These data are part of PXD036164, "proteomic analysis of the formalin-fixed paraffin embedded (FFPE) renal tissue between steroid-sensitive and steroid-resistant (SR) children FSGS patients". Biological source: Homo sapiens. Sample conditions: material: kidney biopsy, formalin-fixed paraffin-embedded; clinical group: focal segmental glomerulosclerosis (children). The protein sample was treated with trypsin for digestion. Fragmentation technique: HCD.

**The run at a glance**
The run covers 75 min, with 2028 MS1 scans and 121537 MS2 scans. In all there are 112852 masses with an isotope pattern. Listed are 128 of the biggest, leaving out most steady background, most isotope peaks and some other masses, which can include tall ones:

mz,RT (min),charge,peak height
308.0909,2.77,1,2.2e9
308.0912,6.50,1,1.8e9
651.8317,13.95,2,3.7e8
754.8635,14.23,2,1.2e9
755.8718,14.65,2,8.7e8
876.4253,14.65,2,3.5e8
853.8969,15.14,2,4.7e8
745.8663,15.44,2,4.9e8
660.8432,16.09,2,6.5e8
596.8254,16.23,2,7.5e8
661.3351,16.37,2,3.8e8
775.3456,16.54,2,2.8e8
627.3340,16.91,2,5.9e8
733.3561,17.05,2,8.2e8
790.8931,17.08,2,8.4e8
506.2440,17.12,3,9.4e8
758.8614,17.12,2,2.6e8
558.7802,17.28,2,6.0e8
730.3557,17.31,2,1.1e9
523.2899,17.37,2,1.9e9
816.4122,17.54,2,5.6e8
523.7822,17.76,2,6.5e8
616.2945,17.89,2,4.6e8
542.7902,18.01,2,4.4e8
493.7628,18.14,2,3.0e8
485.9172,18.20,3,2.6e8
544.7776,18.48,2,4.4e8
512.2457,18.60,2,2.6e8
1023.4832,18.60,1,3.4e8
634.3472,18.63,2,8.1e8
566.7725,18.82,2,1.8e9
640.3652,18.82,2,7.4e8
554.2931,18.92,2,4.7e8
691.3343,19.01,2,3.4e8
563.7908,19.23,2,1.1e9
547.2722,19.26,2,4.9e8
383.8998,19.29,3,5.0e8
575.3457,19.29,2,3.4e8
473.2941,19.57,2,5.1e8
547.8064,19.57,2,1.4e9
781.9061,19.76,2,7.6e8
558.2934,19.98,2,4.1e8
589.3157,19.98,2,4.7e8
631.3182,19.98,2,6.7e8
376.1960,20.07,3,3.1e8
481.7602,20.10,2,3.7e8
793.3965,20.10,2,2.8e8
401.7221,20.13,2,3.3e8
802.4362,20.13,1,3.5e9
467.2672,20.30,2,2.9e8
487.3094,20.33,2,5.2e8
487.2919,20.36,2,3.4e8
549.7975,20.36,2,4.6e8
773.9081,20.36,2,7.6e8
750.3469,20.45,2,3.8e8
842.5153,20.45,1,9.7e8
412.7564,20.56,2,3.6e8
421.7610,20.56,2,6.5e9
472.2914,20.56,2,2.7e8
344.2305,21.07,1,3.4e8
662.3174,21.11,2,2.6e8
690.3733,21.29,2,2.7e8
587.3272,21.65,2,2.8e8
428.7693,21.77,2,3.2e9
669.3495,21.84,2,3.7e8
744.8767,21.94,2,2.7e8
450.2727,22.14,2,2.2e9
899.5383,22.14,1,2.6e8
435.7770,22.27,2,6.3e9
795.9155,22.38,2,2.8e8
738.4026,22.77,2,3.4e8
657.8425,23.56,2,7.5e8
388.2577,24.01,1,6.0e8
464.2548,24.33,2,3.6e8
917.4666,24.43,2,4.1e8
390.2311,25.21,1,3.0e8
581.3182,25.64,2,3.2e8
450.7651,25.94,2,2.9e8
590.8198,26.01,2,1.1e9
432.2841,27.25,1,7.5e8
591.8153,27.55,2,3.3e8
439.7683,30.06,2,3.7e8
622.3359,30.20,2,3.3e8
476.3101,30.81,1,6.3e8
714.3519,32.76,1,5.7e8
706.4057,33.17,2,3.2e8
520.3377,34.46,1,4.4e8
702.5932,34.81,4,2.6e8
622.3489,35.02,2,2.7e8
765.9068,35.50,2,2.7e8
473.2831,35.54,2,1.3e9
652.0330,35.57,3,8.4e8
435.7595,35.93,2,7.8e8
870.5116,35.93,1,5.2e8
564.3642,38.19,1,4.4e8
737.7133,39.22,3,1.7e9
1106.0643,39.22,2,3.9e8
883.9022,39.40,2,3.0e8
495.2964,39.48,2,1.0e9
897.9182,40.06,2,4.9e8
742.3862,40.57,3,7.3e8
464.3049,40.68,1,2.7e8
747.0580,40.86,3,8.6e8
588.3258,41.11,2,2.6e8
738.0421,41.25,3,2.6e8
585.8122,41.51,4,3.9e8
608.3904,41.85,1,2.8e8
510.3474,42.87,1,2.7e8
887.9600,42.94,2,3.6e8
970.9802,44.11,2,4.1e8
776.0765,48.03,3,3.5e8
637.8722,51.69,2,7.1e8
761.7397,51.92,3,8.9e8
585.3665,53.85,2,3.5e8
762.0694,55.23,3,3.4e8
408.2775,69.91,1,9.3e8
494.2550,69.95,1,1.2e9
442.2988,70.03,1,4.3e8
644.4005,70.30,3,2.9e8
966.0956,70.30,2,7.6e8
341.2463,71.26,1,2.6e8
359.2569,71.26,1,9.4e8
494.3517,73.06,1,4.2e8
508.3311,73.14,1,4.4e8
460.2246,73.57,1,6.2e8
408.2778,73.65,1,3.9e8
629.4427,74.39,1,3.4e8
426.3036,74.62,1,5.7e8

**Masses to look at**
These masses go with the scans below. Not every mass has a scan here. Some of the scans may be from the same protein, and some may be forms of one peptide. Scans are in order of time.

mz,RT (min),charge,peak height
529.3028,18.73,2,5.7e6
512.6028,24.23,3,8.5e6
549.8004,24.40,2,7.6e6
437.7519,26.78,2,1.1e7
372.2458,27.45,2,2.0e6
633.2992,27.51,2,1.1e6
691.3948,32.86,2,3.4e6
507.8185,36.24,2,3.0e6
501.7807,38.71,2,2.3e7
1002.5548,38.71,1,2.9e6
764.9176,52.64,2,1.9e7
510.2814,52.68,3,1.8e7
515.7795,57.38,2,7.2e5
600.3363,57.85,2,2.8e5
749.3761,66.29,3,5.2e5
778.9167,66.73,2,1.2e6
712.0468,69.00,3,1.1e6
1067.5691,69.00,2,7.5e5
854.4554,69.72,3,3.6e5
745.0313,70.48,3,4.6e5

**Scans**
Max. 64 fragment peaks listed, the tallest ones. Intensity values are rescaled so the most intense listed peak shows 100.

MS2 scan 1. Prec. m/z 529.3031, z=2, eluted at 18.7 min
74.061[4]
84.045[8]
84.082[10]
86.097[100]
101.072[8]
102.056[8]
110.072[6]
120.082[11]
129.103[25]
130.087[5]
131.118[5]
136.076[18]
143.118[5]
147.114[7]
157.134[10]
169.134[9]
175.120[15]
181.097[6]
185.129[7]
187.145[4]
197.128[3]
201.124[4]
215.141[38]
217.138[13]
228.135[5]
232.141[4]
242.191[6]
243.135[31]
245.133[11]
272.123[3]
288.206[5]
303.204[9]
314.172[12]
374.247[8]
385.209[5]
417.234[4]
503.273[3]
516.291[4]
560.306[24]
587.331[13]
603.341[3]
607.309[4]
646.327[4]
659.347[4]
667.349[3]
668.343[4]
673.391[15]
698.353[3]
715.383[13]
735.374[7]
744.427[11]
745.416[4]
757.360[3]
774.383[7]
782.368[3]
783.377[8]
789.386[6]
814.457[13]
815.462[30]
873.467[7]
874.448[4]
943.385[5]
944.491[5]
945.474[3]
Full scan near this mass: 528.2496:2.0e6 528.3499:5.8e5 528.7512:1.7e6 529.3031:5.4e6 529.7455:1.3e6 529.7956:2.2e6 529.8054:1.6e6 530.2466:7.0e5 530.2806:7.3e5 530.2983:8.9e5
Labelled peaks:
* 147.11 = y1
* 303.20 = y2
* 560.31 = y5
* 673.39 = y6
* 744.43 = y7
* 815.46 = y8
* 243.14 = b2
* 314.17 = b3
* 385.21 = b4
* 129.10 = y1-H2O
* 130.09 = y1-NH3
* 215.14 = a2
* 157.13 = internal AL-CO
* 185.13 = internal AL
* 228.14 = internal AK(fo)
* 272.12 = internal EAA
* 84.05 = imm. E-H2O
* 84.08 = imm. K-NH3
* 86.10 = imm. L/I
* 102.06 = imm. E
Shortlist:
#1 LEAALGEAK(fo)K [90%]
From: Prelamin-A/C (LMNA, P02545)

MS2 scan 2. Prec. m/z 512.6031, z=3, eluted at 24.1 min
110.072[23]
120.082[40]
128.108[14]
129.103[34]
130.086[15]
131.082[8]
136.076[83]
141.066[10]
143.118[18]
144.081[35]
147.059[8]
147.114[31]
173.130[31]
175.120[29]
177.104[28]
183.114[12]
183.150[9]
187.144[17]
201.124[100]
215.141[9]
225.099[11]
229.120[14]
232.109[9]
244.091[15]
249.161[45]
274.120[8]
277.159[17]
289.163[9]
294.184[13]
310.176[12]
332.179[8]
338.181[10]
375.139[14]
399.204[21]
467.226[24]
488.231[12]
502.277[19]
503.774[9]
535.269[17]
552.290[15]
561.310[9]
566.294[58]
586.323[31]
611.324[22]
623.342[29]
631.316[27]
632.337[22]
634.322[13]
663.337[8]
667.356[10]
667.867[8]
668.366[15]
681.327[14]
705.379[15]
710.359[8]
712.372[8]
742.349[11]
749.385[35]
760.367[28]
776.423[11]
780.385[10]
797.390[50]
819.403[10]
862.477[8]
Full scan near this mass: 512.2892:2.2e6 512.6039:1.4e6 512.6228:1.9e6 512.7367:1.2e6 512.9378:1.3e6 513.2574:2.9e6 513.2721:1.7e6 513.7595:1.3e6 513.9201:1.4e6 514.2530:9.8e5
Labelled peaks:
* 175.12 = y1
* 289.16 = y2
* 502.28 = y4
* 631.32 = y5
* 760.37 = y6
* 225.10 = b2
* 338.18 = b3
* 467.23 = b4
* 566.29 = b5
* 663.34 = b6
* 332.18 = b6^2+
* 776.42 = b7
* 681.33 = b12^2+
* 742.35 = y6-H2O
* 110.07 = imm. H
Shortlist:
#1 SHLEVPLEENVNR [99%]
From: Coiled-coil domain-containing protein 124 (CCDC124, Q96CT7)

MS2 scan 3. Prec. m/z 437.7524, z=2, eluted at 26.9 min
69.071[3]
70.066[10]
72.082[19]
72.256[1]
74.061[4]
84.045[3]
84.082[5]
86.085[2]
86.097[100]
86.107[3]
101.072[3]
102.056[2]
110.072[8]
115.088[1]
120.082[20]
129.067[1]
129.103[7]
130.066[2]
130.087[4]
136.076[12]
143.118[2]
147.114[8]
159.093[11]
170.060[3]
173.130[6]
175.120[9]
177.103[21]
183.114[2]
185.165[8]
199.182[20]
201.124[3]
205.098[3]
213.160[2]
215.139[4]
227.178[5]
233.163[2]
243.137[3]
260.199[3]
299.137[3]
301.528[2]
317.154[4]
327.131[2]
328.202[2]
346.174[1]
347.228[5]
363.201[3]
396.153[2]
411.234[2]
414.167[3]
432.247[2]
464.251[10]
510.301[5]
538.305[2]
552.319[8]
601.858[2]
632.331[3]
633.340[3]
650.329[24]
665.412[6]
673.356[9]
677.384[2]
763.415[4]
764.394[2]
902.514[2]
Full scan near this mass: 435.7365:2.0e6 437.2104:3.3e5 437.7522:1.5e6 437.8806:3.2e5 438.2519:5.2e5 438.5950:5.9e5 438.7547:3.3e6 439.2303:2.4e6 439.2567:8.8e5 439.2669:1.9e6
Labelled peaks:
* 147.11 = y1
* 260.20 = y2
* 432.25 = y4
* 215.14 = b2
* 129.10 = y1-H2O
* 130.09 = y1-NH3
* 74.06 = a1
* 72.08 = imm. V
* 84.05 = imm. E-H2O
* 84.08 = imm. K-NH3
* 86.10 = imm. L/I
* 102.06 = imm. E
Shortlist:
#1 TIEVDGIK [40%]
From: Ras-related protein Rab-15 (RAB15, P59190), if the peptide is right

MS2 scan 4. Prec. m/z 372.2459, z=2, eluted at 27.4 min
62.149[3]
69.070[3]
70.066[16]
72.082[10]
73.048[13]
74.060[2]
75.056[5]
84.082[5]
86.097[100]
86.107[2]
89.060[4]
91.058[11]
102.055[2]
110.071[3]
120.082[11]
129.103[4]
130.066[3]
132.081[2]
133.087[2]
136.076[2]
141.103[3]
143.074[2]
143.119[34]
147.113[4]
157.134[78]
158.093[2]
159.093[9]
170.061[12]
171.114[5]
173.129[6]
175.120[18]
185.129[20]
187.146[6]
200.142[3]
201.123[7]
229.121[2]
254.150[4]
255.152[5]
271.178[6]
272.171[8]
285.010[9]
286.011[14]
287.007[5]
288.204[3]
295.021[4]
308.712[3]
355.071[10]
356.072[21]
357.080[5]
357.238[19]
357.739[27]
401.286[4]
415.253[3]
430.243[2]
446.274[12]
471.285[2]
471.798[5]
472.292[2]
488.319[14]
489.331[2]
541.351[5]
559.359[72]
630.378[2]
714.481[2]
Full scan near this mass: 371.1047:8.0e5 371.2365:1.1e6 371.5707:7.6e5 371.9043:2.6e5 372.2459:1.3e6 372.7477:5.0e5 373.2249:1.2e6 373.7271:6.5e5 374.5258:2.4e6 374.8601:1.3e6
Labelled peaks:
* 175.12 = y1
* 288.20 = y2
* 401.29 = y3
* 488.32 = y4
* 559.36 = y5
* 185.13 = b2
* 158.09 = y1-NH3
* 271.18 = y2-NH3
* 541.35 = y5-H2O
* 157.13 = a2
* 173.13 = internal SL-CO
* 201.12 = internal SL
* 86.10 = imm. L/I
Shortlist:
#1 ALASLIR [65%]
#2 AIASLLR [30%]
The sequence fits with Ile and with Leu.
From: Carboxypeptidase Q (CPQ, Q9Y646) (or a close relative)

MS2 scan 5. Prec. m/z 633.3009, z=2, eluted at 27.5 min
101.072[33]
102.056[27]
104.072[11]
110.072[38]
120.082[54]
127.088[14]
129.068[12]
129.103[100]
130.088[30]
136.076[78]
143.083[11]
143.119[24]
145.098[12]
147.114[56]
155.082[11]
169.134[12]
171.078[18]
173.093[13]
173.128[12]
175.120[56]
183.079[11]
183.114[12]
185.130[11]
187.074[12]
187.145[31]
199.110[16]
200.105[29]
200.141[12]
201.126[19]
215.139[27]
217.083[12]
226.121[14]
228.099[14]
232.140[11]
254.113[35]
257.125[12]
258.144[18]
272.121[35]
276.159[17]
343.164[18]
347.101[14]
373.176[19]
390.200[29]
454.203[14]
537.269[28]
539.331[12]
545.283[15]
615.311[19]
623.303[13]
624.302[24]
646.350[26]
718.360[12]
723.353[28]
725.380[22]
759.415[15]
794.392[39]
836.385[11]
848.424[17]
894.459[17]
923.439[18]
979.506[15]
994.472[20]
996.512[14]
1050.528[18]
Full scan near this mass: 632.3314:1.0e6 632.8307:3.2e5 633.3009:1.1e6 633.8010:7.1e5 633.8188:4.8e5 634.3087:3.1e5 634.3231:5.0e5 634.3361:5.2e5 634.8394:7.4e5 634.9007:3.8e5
Labelled peaks:
* 147.11 = y1
* 276.16 = y2
* 390.20 = y3
* 537.27 = y4
* 723.35 = y5
* 794.39 = y6
* 923.44 = y7
* 994.47 = y8
* 129.10 = y1-H2O
* 130.09 = y1-NH3
* 258.14 = y2-H2O
* 373.18 = y3-NH3
* 454.20 = b4-H2O
* 624.30 = p-H2O^2+
* 102.06 = imm. E
* 120.08 = imm. F
Shortlist:
#1 RDAEAWFNEK [90%]
From: Keratin, type I cytoskeletal 27 (KRT27, Q7Z3Y8) (or a close relative), a common contaminant

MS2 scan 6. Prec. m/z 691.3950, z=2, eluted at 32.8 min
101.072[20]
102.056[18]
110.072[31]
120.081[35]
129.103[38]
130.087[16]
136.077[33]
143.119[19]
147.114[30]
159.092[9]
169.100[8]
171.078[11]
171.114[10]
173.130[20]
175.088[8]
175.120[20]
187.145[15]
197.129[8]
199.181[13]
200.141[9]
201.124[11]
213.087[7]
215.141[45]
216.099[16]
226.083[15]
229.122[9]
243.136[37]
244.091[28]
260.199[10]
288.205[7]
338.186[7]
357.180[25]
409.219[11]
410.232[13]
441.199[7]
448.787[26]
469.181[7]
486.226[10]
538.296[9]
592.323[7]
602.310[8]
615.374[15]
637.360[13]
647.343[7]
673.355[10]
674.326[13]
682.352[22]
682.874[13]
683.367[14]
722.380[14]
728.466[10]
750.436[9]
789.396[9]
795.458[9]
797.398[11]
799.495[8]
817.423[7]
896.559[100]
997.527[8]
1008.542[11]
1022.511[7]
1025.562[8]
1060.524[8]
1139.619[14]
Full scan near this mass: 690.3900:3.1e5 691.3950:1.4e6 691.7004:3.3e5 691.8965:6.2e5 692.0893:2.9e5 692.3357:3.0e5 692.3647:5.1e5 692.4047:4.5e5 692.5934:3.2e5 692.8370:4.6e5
Labelled peaks:
* 147.11 = y1
* 260.20 = y2
* 615.37 = y5
* 728.47 = y6
* 799.50 = y7
* 896.56 = y8
* 448.79 = y8^2+
* 243.14 = b2
* 357.18 = b3
* 486.23 = b4
* 129.10 = y1-H2O
* 130.09 = y1-NH3
* 215.14 = a2
* 682.87 = p-NH3^2+
* 101.07 = imm. Q
* 102.06 = imm. E
Shortlist:
#1 LENEPAIQQVLK [99%]
From: Peroxisomal acyl-coenzyme A oxidase 2 (ACOX2, Q99424)

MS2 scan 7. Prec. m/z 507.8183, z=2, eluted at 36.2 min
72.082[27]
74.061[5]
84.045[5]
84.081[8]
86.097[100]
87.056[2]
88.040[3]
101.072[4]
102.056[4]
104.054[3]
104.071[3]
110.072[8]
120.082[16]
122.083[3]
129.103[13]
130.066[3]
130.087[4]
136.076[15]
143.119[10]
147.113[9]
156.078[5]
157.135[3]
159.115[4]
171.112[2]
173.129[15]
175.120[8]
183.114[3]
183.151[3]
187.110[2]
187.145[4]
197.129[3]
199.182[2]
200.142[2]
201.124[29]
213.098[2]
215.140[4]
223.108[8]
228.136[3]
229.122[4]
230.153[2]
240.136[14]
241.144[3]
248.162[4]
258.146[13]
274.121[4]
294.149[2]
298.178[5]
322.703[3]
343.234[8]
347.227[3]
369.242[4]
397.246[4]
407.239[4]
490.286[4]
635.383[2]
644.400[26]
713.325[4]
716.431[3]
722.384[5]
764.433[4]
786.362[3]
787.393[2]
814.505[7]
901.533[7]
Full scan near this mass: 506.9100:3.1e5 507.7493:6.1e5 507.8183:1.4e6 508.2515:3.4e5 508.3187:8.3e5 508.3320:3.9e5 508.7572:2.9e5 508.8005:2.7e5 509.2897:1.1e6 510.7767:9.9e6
Labelled peaks:
* 147.11 = y1
* 248.16 = y2
* 347.23 = y3
* 644.40 = y6
* 322.70 = y6^2+
* 814.51 = y8
* 901.53 = y9
* 201.12 = b2
* 258.15 = b3
* 129.10 = y1-H2O
* 130.09 = y1-NH3
* 183.11 = b2-H2O
* 240.14 = b3-H2O
* 173.13 = a2
* 230.15 = a3
* 143.12 = internal GL-CO
* 171.11 = internal GL
* 298.18 = internal LPS
* 397.25 = internal PSLV
* 72.08 = imm. V
* 74.06 = imm. T
* 84.08 = imm. K-NH3
* 86.10 = imm. L/I
Shortlist:
#1 LSGLPSLVTK [99%]
From: Peroxisomal acyl-coenzyme A oxidase 2 (ACOX2, Q99424)

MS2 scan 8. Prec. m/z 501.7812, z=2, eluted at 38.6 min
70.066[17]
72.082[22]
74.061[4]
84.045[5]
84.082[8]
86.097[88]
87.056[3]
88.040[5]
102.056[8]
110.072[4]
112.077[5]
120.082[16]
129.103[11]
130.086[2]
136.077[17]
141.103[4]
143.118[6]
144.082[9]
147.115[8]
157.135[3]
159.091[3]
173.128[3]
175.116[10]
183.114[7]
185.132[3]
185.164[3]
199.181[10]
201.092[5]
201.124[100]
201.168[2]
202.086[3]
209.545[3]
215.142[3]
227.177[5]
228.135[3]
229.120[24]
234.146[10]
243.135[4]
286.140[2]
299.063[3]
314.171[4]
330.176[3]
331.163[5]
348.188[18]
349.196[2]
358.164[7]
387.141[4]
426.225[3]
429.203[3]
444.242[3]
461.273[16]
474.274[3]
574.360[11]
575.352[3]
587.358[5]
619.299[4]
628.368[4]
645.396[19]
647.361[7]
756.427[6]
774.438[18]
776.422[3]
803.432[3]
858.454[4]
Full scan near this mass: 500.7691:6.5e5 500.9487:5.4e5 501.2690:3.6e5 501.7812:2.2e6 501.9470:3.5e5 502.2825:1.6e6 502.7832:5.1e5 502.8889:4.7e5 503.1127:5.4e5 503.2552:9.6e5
Labelled peaks:
* 147.12 = y1
* 234.15 = y2
* 348.19 = y3
* 461.27 = y4
* 574.36 = y5
* 645.40 = y6
* 774.44 = y7
* 229.12 = b2
* 358.16 = b3
* 429.20 = b4
* 129.10 = y1-H2O
* 130.09 = y1-NH3
* 330.18 = y3-H2O
* 331.16 = y3-NH3
* 444.24 = y4-NH3
* 628.37 = y6-NH3
* 756.43 = y7-H2O
* 88.04 = a1
* 201.12 = a2
* 199.18 = internal LL-CO
* 215.14 = internal LE-CO
* 227.18 = internal LL
* 228.14 = internal LN
* 243.14 = internal LE
* 314.17 = internal LEA
* 84.05 = imm. E-H2O
* 84.08 = imm. K-NH3
* 86.10 = imm. L/I
* 87.06 = imm. N
* 102.06 = imm. E
Shortlist:
#1 DLEALLNSK [99%]
From: Prelamin-A/C (LMNA, P02545)

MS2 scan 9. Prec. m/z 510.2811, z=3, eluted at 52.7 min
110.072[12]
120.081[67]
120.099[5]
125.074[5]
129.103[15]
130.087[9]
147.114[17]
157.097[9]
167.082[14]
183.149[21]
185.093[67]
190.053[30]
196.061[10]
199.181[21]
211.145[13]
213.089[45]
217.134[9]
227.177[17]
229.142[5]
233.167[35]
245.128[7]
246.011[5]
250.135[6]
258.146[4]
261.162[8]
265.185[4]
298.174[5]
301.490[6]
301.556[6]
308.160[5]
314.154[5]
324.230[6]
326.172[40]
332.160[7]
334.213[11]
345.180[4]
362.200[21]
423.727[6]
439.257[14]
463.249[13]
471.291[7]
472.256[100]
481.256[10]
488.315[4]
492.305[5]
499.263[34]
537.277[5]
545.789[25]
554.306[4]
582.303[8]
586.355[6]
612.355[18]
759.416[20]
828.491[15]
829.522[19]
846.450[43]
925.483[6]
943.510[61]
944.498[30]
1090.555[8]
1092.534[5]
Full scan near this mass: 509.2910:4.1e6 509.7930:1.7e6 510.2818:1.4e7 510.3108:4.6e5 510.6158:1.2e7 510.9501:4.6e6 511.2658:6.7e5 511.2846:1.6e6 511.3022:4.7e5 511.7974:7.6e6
Labelled peaks:
* 147.11 = y1
* 362.20 = y3
* 499.26 = y4
* 250.14 = y4^2+
* 612.36 = y5
* 759.42 = y6
* 846.45 = y7
* 423.73 = y7^2+
* 943.51 = y8
* 472.26 = y8^2+
* 545.79 = y9^2+
* 213.09 = b2
* 326.17 = b3
* 439.26 = b4
* 129.10 = y1-H2O
* 130.09 = y1-NH3
* 258.15 = y2-NH3
* 345.18 = y3-NH3
* 481.26 = y4-H2O
* 925.48 = y8-H2O
* 463.25 = y8-H2O^2+
* 537.28 = y9-NH3^2+
* 308.16 = b3-H2O
* 185.09 = a2
* 298.17 = a3
* 183.15 = internal PI-CO
* 199.18 = internal IL-CO
* 211.15 = internal PI
* 217.13 = internal FP-CO
* 227.18 = internal IL
* 233.17 = internal LF-CO
* 245.13 = internal FP
* 261.16 = internal LF
* 314.15 = internal FPS-H2O
* 324.23 = internal PIL
* 332.16 = internal FPS
* 582.30 = internal PSFIH
* 110.07 = imm. H
* 120.08 = imm. F
Shortlist:
#1 DPILFPSFIHSQK [99%]
From: Catalase (CAT, P04040)

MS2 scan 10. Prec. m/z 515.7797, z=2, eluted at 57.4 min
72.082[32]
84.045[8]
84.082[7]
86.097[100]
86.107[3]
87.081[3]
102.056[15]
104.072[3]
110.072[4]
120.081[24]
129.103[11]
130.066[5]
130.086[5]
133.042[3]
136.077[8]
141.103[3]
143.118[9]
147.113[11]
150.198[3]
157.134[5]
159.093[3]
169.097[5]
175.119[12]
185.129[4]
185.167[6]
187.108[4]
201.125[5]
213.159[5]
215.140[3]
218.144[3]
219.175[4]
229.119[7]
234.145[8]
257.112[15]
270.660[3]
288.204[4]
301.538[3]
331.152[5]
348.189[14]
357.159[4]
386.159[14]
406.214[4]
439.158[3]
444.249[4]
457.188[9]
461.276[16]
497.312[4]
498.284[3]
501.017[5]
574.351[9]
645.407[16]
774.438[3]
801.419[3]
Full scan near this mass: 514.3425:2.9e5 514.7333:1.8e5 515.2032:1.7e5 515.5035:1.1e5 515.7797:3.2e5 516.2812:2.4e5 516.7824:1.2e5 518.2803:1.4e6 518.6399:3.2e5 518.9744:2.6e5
Compared with scan 8, the neutral mass is about 28.00 Da heavier. Recurring here: scan 8's y1, y2, y3, y4, y5 and y7. Moved by the same mass: scan 8's b2 to 257.11, b3 to 386.16, b4 to 457.19.
Labelled peaks:
* 147.11 = y1
* 234.15 = y2
* 348.19 = y3
* 461.28 = y4
* 574.35 = y5
* 774.44 = y7
* 257.11 = b2
* 386.16 = b3
* 457.19 = b4
* 129.10 = y1-H2O
* 130.09 = y1-NH3
* 444.25 = y4-NH3
* 229.12 = a2
* 157.13 = internal AL-CO
* 185.13 = internal AL
* 84.05 = imm. E-H2O
* 84.08 = imm. K-NH3
* 86.10 = imm. L/I
* 102.06 = imm. E
Shortlist:
#1 (fo)-DLEALLNSK [90%]
From: Prelamin-A/C (LMNA, P02545)

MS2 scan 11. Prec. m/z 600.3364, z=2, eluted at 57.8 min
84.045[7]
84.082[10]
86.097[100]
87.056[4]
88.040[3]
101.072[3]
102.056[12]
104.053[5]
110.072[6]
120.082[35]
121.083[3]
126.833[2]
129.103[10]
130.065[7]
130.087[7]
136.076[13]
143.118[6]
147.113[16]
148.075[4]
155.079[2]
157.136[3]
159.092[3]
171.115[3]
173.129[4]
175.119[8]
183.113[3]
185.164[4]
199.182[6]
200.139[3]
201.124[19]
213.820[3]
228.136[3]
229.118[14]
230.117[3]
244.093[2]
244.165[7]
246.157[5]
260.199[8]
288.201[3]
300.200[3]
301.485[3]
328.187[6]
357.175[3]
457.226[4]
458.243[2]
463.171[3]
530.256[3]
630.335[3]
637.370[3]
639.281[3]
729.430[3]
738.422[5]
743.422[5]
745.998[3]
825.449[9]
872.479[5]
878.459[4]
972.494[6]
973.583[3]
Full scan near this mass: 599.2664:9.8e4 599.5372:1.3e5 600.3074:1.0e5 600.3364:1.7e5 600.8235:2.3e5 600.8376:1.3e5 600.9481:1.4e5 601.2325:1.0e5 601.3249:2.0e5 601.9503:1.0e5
Labelled peaks:
* 147.11 = y1
* 244.17 = y2
* 630.34 = y6
* 743.42 = y7
* 872.48 = y8
* 229.12 = b2
* 328.19 = b3
* 457.23 = b4
* 129.10 = y1-H2O
* 130.09 = y1-NH3
* 88.04 = a1
* 201.12 = a2
* 84.05 = imm. E-H2O
* 84.08 = imm. K-NH3
* 86.10 = imm. L/I
* 102.06 = imm. E
Shortlist:
#1 (fo)-SLVEIADTVPK [80%]
From: Importin-5 (IPO5, O00410) (or a close relative), if the peptide is right

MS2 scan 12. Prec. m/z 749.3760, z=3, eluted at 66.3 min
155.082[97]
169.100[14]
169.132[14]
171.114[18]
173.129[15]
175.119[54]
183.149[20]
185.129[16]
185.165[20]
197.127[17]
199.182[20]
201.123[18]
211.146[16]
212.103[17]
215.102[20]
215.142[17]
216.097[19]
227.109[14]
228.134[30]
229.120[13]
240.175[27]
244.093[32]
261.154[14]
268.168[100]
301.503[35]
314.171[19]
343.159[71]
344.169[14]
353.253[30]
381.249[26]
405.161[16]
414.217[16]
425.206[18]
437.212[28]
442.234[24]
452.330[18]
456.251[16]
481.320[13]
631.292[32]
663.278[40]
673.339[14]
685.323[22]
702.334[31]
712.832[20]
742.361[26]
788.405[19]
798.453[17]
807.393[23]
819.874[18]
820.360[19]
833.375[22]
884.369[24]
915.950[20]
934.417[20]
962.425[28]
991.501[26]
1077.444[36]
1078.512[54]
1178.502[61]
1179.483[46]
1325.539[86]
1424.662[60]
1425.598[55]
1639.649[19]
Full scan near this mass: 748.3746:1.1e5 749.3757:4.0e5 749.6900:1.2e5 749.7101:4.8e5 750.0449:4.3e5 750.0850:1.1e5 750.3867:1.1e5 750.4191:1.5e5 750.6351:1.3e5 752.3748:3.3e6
Labelled peaks:
* 175.12 = y1
* 437.21 = y3
* 631.29 = y4
* 702.33 = y5
* 833.38 = y6
* 962.43 = y7
* 1077.44 = y8
* 1178.50 = y9
* 1325.54 = y10
* 663.28 = y10^2+
* 819.87 = y13^2+
* 155.08 = b2
* 268.17 = b3
* 381.25 = b4
* 343.16 = y5-NH3^2+
* 240.18 = a3
* 353.25 = a4
* 183.15 = internal PL-CO
* 211.15 = internal PL
* 215.10 = internal DV
* 216.10 = internal QD-CO
* 228.13 = internal VQ
* 244.09 = internal QD
* 314.17 = internal DVV
* 442.23 = internal VQDV
Shortlist:
#1 GPLLVQDVVFTDEMAH(cam)FDR [75%]
From: Catalase (CAT, P04040), if the peptide is right

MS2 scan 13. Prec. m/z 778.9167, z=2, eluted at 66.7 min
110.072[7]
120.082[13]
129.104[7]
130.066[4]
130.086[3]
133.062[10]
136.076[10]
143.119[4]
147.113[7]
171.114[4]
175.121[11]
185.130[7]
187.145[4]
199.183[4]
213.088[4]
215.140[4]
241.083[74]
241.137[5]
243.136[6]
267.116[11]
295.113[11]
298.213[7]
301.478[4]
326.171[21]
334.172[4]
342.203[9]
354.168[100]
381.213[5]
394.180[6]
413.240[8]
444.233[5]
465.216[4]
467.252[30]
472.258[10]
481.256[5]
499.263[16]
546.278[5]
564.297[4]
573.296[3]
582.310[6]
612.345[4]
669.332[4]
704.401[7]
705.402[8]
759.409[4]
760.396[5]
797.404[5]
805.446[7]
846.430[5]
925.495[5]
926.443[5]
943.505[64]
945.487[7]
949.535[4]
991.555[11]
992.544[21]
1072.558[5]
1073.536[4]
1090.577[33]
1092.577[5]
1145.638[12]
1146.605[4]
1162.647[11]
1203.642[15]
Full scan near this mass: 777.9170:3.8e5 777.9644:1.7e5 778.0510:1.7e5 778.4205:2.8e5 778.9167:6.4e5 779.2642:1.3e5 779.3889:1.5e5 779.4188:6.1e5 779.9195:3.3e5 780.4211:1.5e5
Relative to scan 9, this peptide measures about 28.00 Da heavier. Shared peaks include scan 9's y1, y4, y5, y6, y7, y8 and y8^2+. Shifted by that mass: scan 9's b2 to 241.08, b3 to 354.17, b4 to 467.25.
Labelled peaks:
* 147.11 = y1
* 499.26 = y4
* 612.35 = y5
* 759.41 = y6
* 846.43 = y7
* 943.51 = y8
* 472.26 = y8^2+
* 1090.58 = y9
* 1203.64 = y10
* 241.08 = b2
* 354.17 = b3
* 467.25 = b4
* 945.49 = b8
* 129.10 = y1-H2O
* 130.09 = y1-NH3
* 481.26 = y4-H2O
* 925.50 = y8-H2O
* 1072.56 = y9-H2O
* 1073.54 = y9-NH3
* 213.09 = a2
* 326.17 = a3
* 582.31 = internal PSFIH
* 110.07 = imm. H
* 120.08 = imm. F
Shortlist:
#1 (fo)-DPILFPSFIHSQK [85%]
From: Catalase (CAT, P04040)

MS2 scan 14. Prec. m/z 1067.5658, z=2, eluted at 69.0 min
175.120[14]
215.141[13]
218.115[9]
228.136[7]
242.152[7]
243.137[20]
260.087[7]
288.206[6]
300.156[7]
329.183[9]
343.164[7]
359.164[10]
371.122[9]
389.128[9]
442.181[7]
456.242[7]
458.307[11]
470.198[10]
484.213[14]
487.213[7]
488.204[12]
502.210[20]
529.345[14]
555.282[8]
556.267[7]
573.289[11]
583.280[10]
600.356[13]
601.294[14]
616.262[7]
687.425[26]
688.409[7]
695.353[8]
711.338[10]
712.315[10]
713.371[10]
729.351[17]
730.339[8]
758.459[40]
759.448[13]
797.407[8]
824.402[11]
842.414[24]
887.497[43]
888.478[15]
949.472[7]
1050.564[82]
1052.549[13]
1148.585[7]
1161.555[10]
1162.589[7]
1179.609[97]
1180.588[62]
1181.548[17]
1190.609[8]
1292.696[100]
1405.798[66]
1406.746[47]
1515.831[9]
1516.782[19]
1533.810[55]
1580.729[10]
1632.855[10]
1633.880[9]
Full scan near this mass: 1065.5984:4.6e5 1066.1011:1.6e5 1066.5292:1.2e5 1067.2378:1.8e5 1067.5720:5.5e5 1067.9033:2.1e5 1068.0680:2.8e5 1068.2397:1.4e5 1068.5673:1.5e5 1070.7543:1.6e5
Labelled peaks:
* 175.12 = y1
* 288.21 = y2
* 458.31 = y4
* 529.35 = y5
* 687.43 = y7
* 758.46 = y8
* 887.50 = y9
* 1050.56 = y10
* 1179.61 = y11
* 1292.70 = y12
* 1405.80 = y13
* 1533.81 = y14
* 243.14 = b2
* 300.16 = b3
* 502.21 = b5
* 601.29 = b6
* 729.35 = b7
* 842.41 = b8
* 1162.59 = y11-NH3
* 1515.83 = y14-H2O
* 1516.78 = y14-NH3
* 484.21 = b5-H2O
* 583.28 = b6-H2O
* 711.34 = b7-H2O
* 712.32 = b7-NH3
* 824.40 = b8-H2O
* 215.14 = a2
* 573.29 = a6
* 228.14 = internal VQ
* 242.15 = internal QL
* 260.09 = internal GSD
* 343.16 = internal DVQ
Shortlist:
#1 LEGSDVQLLEYEASAAGLIR [99%]
From: Dipeptidyl peptidase 3 (DPP3, Q9NY33)

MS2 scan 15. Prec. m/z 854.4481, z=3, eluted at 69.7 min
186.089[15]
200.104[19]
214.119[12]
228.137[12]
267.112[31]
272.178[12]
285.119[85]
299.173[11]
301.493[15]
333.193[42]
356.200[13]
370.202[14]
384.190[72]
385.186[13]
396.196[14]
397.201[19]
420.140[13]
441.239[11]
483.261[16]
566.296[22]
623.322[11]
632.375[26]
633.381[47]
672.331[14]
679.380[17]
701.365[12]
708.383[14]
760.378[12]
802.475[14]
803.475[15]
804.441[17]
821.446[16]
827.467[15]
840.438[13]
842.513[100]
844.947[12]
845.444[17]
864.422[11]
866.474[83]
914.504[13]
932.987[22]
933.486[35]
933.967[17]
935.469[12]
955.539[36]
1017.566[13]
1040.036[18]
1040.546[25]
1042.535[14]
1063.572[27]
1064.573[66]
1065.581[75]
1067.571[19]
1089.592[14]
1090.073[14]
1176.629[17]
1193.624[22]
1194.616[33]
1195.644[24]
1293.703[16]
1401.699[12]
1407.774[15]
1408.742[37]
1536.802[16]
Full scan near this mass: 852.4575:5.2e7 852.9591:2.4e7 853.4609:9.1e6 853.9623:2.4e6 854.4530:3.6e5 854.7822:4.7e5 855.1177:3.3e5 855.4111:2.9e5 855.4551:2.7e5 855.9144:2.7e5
Labelled peaks:
* 333.19 = y2
* 955.54 = y8
* 1408.74 = y13
* 1536.80 = y15
* 932.99 = y18^2+
* 1040.04 = y20^2+
* 1089.59 = y21^2+
* 821.45 = y24^3+
* 285.12 = b3
* 384.19 = b4
* 483.26 = b5
* 760.38 = b16^2+
* 1194.62 = y23-NH3^2+
* 267.11 = b3-H2O
* 566.30 = b6-H2O
* 679.38 = b7-H2O
* 1064.57 = b11-H2O
* 1193.62 = b13-NH3
* 186.09 = internal GAG
* 200.10 = internal AAG
* 933.49 = y18^2+ iso1
* 1040.55 = y20^2+ iso1
* 1065.58 = b11-H2O iso1
Shortlist:
#1 (fo)-AGQVVTIWAAGAGATHSPPTDLVWK [35%]
From: Prelamin-A/C (LMNA, P02545), if the peptide is right

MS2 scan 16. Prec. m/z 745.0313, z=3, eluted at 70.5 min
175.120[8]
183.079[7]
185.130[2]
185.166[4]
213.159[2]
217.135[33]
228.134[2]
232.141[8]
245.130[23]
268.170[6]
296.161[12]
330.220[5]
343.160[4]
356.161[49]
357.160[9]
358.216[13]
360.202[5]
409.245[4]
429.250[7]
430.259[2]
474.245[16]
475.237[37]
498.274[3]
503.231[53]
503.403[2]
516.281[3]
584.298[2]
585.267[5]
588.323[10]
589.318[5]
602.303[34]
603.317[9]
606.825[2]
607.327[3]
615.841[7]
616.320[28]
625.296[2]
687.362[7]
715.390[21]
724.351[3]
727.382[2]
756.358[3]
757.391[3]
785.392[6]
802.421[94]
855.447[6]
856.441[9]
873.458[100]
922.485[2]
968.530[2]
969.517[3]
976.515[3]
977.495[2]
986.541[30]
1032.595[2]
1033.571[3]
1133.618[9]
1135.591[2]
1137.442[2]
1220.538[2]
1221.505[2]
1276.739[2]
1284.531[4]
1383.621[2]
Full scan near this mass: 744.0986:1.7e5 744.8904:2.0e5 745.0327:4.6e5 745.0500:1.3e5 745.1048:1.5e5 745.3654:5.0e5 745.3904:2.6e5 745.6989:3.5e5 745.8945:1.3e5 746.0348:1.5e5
Labelled peaks:
* 175.12 = y1
* 1137.44 = y9
* 1284.53 = y10
* 1383.62 = y11
* 183.08 = b2
* 296.16 = b3
* 409.25 = b4
* 1220.54 = y10-CH4SO
* 268.17 = a3
Shortlist:
#1 (fo)-GPLLVQDVVFTDEM(ox)AHFDR [30%]
From: Catalase (CAT, P04040), if the peptide is right

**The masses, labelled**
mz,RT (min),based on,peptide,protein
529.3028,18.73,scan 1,LEAALGEAK(fo)K,LMNA
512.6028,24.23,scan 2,SHLEVPLEENVNR,CCDC124
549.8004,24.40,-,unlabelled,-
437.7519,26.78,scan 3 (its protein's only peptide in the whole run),TIEVDGIK (only a guess),"RAB15, if the peptide is right (rests on one peptide)"
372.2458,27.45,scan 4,ALASLIR (I or L uncertain),CPQ (or a close relative)
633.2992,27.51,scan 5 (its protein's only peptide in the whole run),RDAEAWFNEK,"KRT27 (or a close relative), a contaminant (rests on one peptide)"
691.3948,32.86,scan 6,LENEPAIQQVLK,ACOX2
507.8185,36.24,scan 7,LSGLPSLVTK,ACOX2
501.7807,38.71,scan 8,DLEALLNSK,LMNA
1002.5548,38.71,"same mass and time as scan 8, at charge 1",DLEALLNSK,LMNA
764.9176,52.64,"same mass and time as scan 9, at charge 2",DPILFPSFIHSQK,CAT
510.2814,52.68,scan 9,DPILFPSFIHSQK,CAT
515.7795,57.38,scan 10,(fo)-DLEALLNSK,LMNA
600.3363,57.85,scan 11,(fo)-SLVEIADTVPK (uncertain),"IPO5 (or a close relative), if the peptide is right"
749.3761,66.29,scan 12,GPLLVQDVVFTDEMAH(cam)FDR (uncertain),"CAT, if the peptide is right"
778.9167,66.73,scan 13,(fo)-DPILFPSFIHSQK,CAT
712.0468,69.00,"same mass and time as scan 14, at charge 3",LEGSDVQLLEYEASAAGLIR,DPP3
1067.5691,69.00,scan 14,LEGSDVQLLEYEASAAGLIR,DPP3
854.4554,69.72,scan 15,(fo)-AGQVVTIWAAGAGATHSPPTDLVWK (only a guess),"LMNA, if the peptide is right"
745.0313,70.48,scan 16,(fo)-GPLLVQDVVFTDEM(ox)AHFDR (only a guess),"CAT, if the peptide is right"

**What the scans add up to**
- Scans 1, 8 and 10: 2 peptides of Prelamin-A/C (LMNA, P02545). These scans cover residues 136-144 and 172-181 of its 664 residues. Scan 15 may belong here too.
- Scans 6 and 7: 2 peptides of Peroxisomal acyl-coenzyme A oxidase 2 (ACOX2, Q99424). These scans cover residues 420-429 and 562-573 of its 681 residues.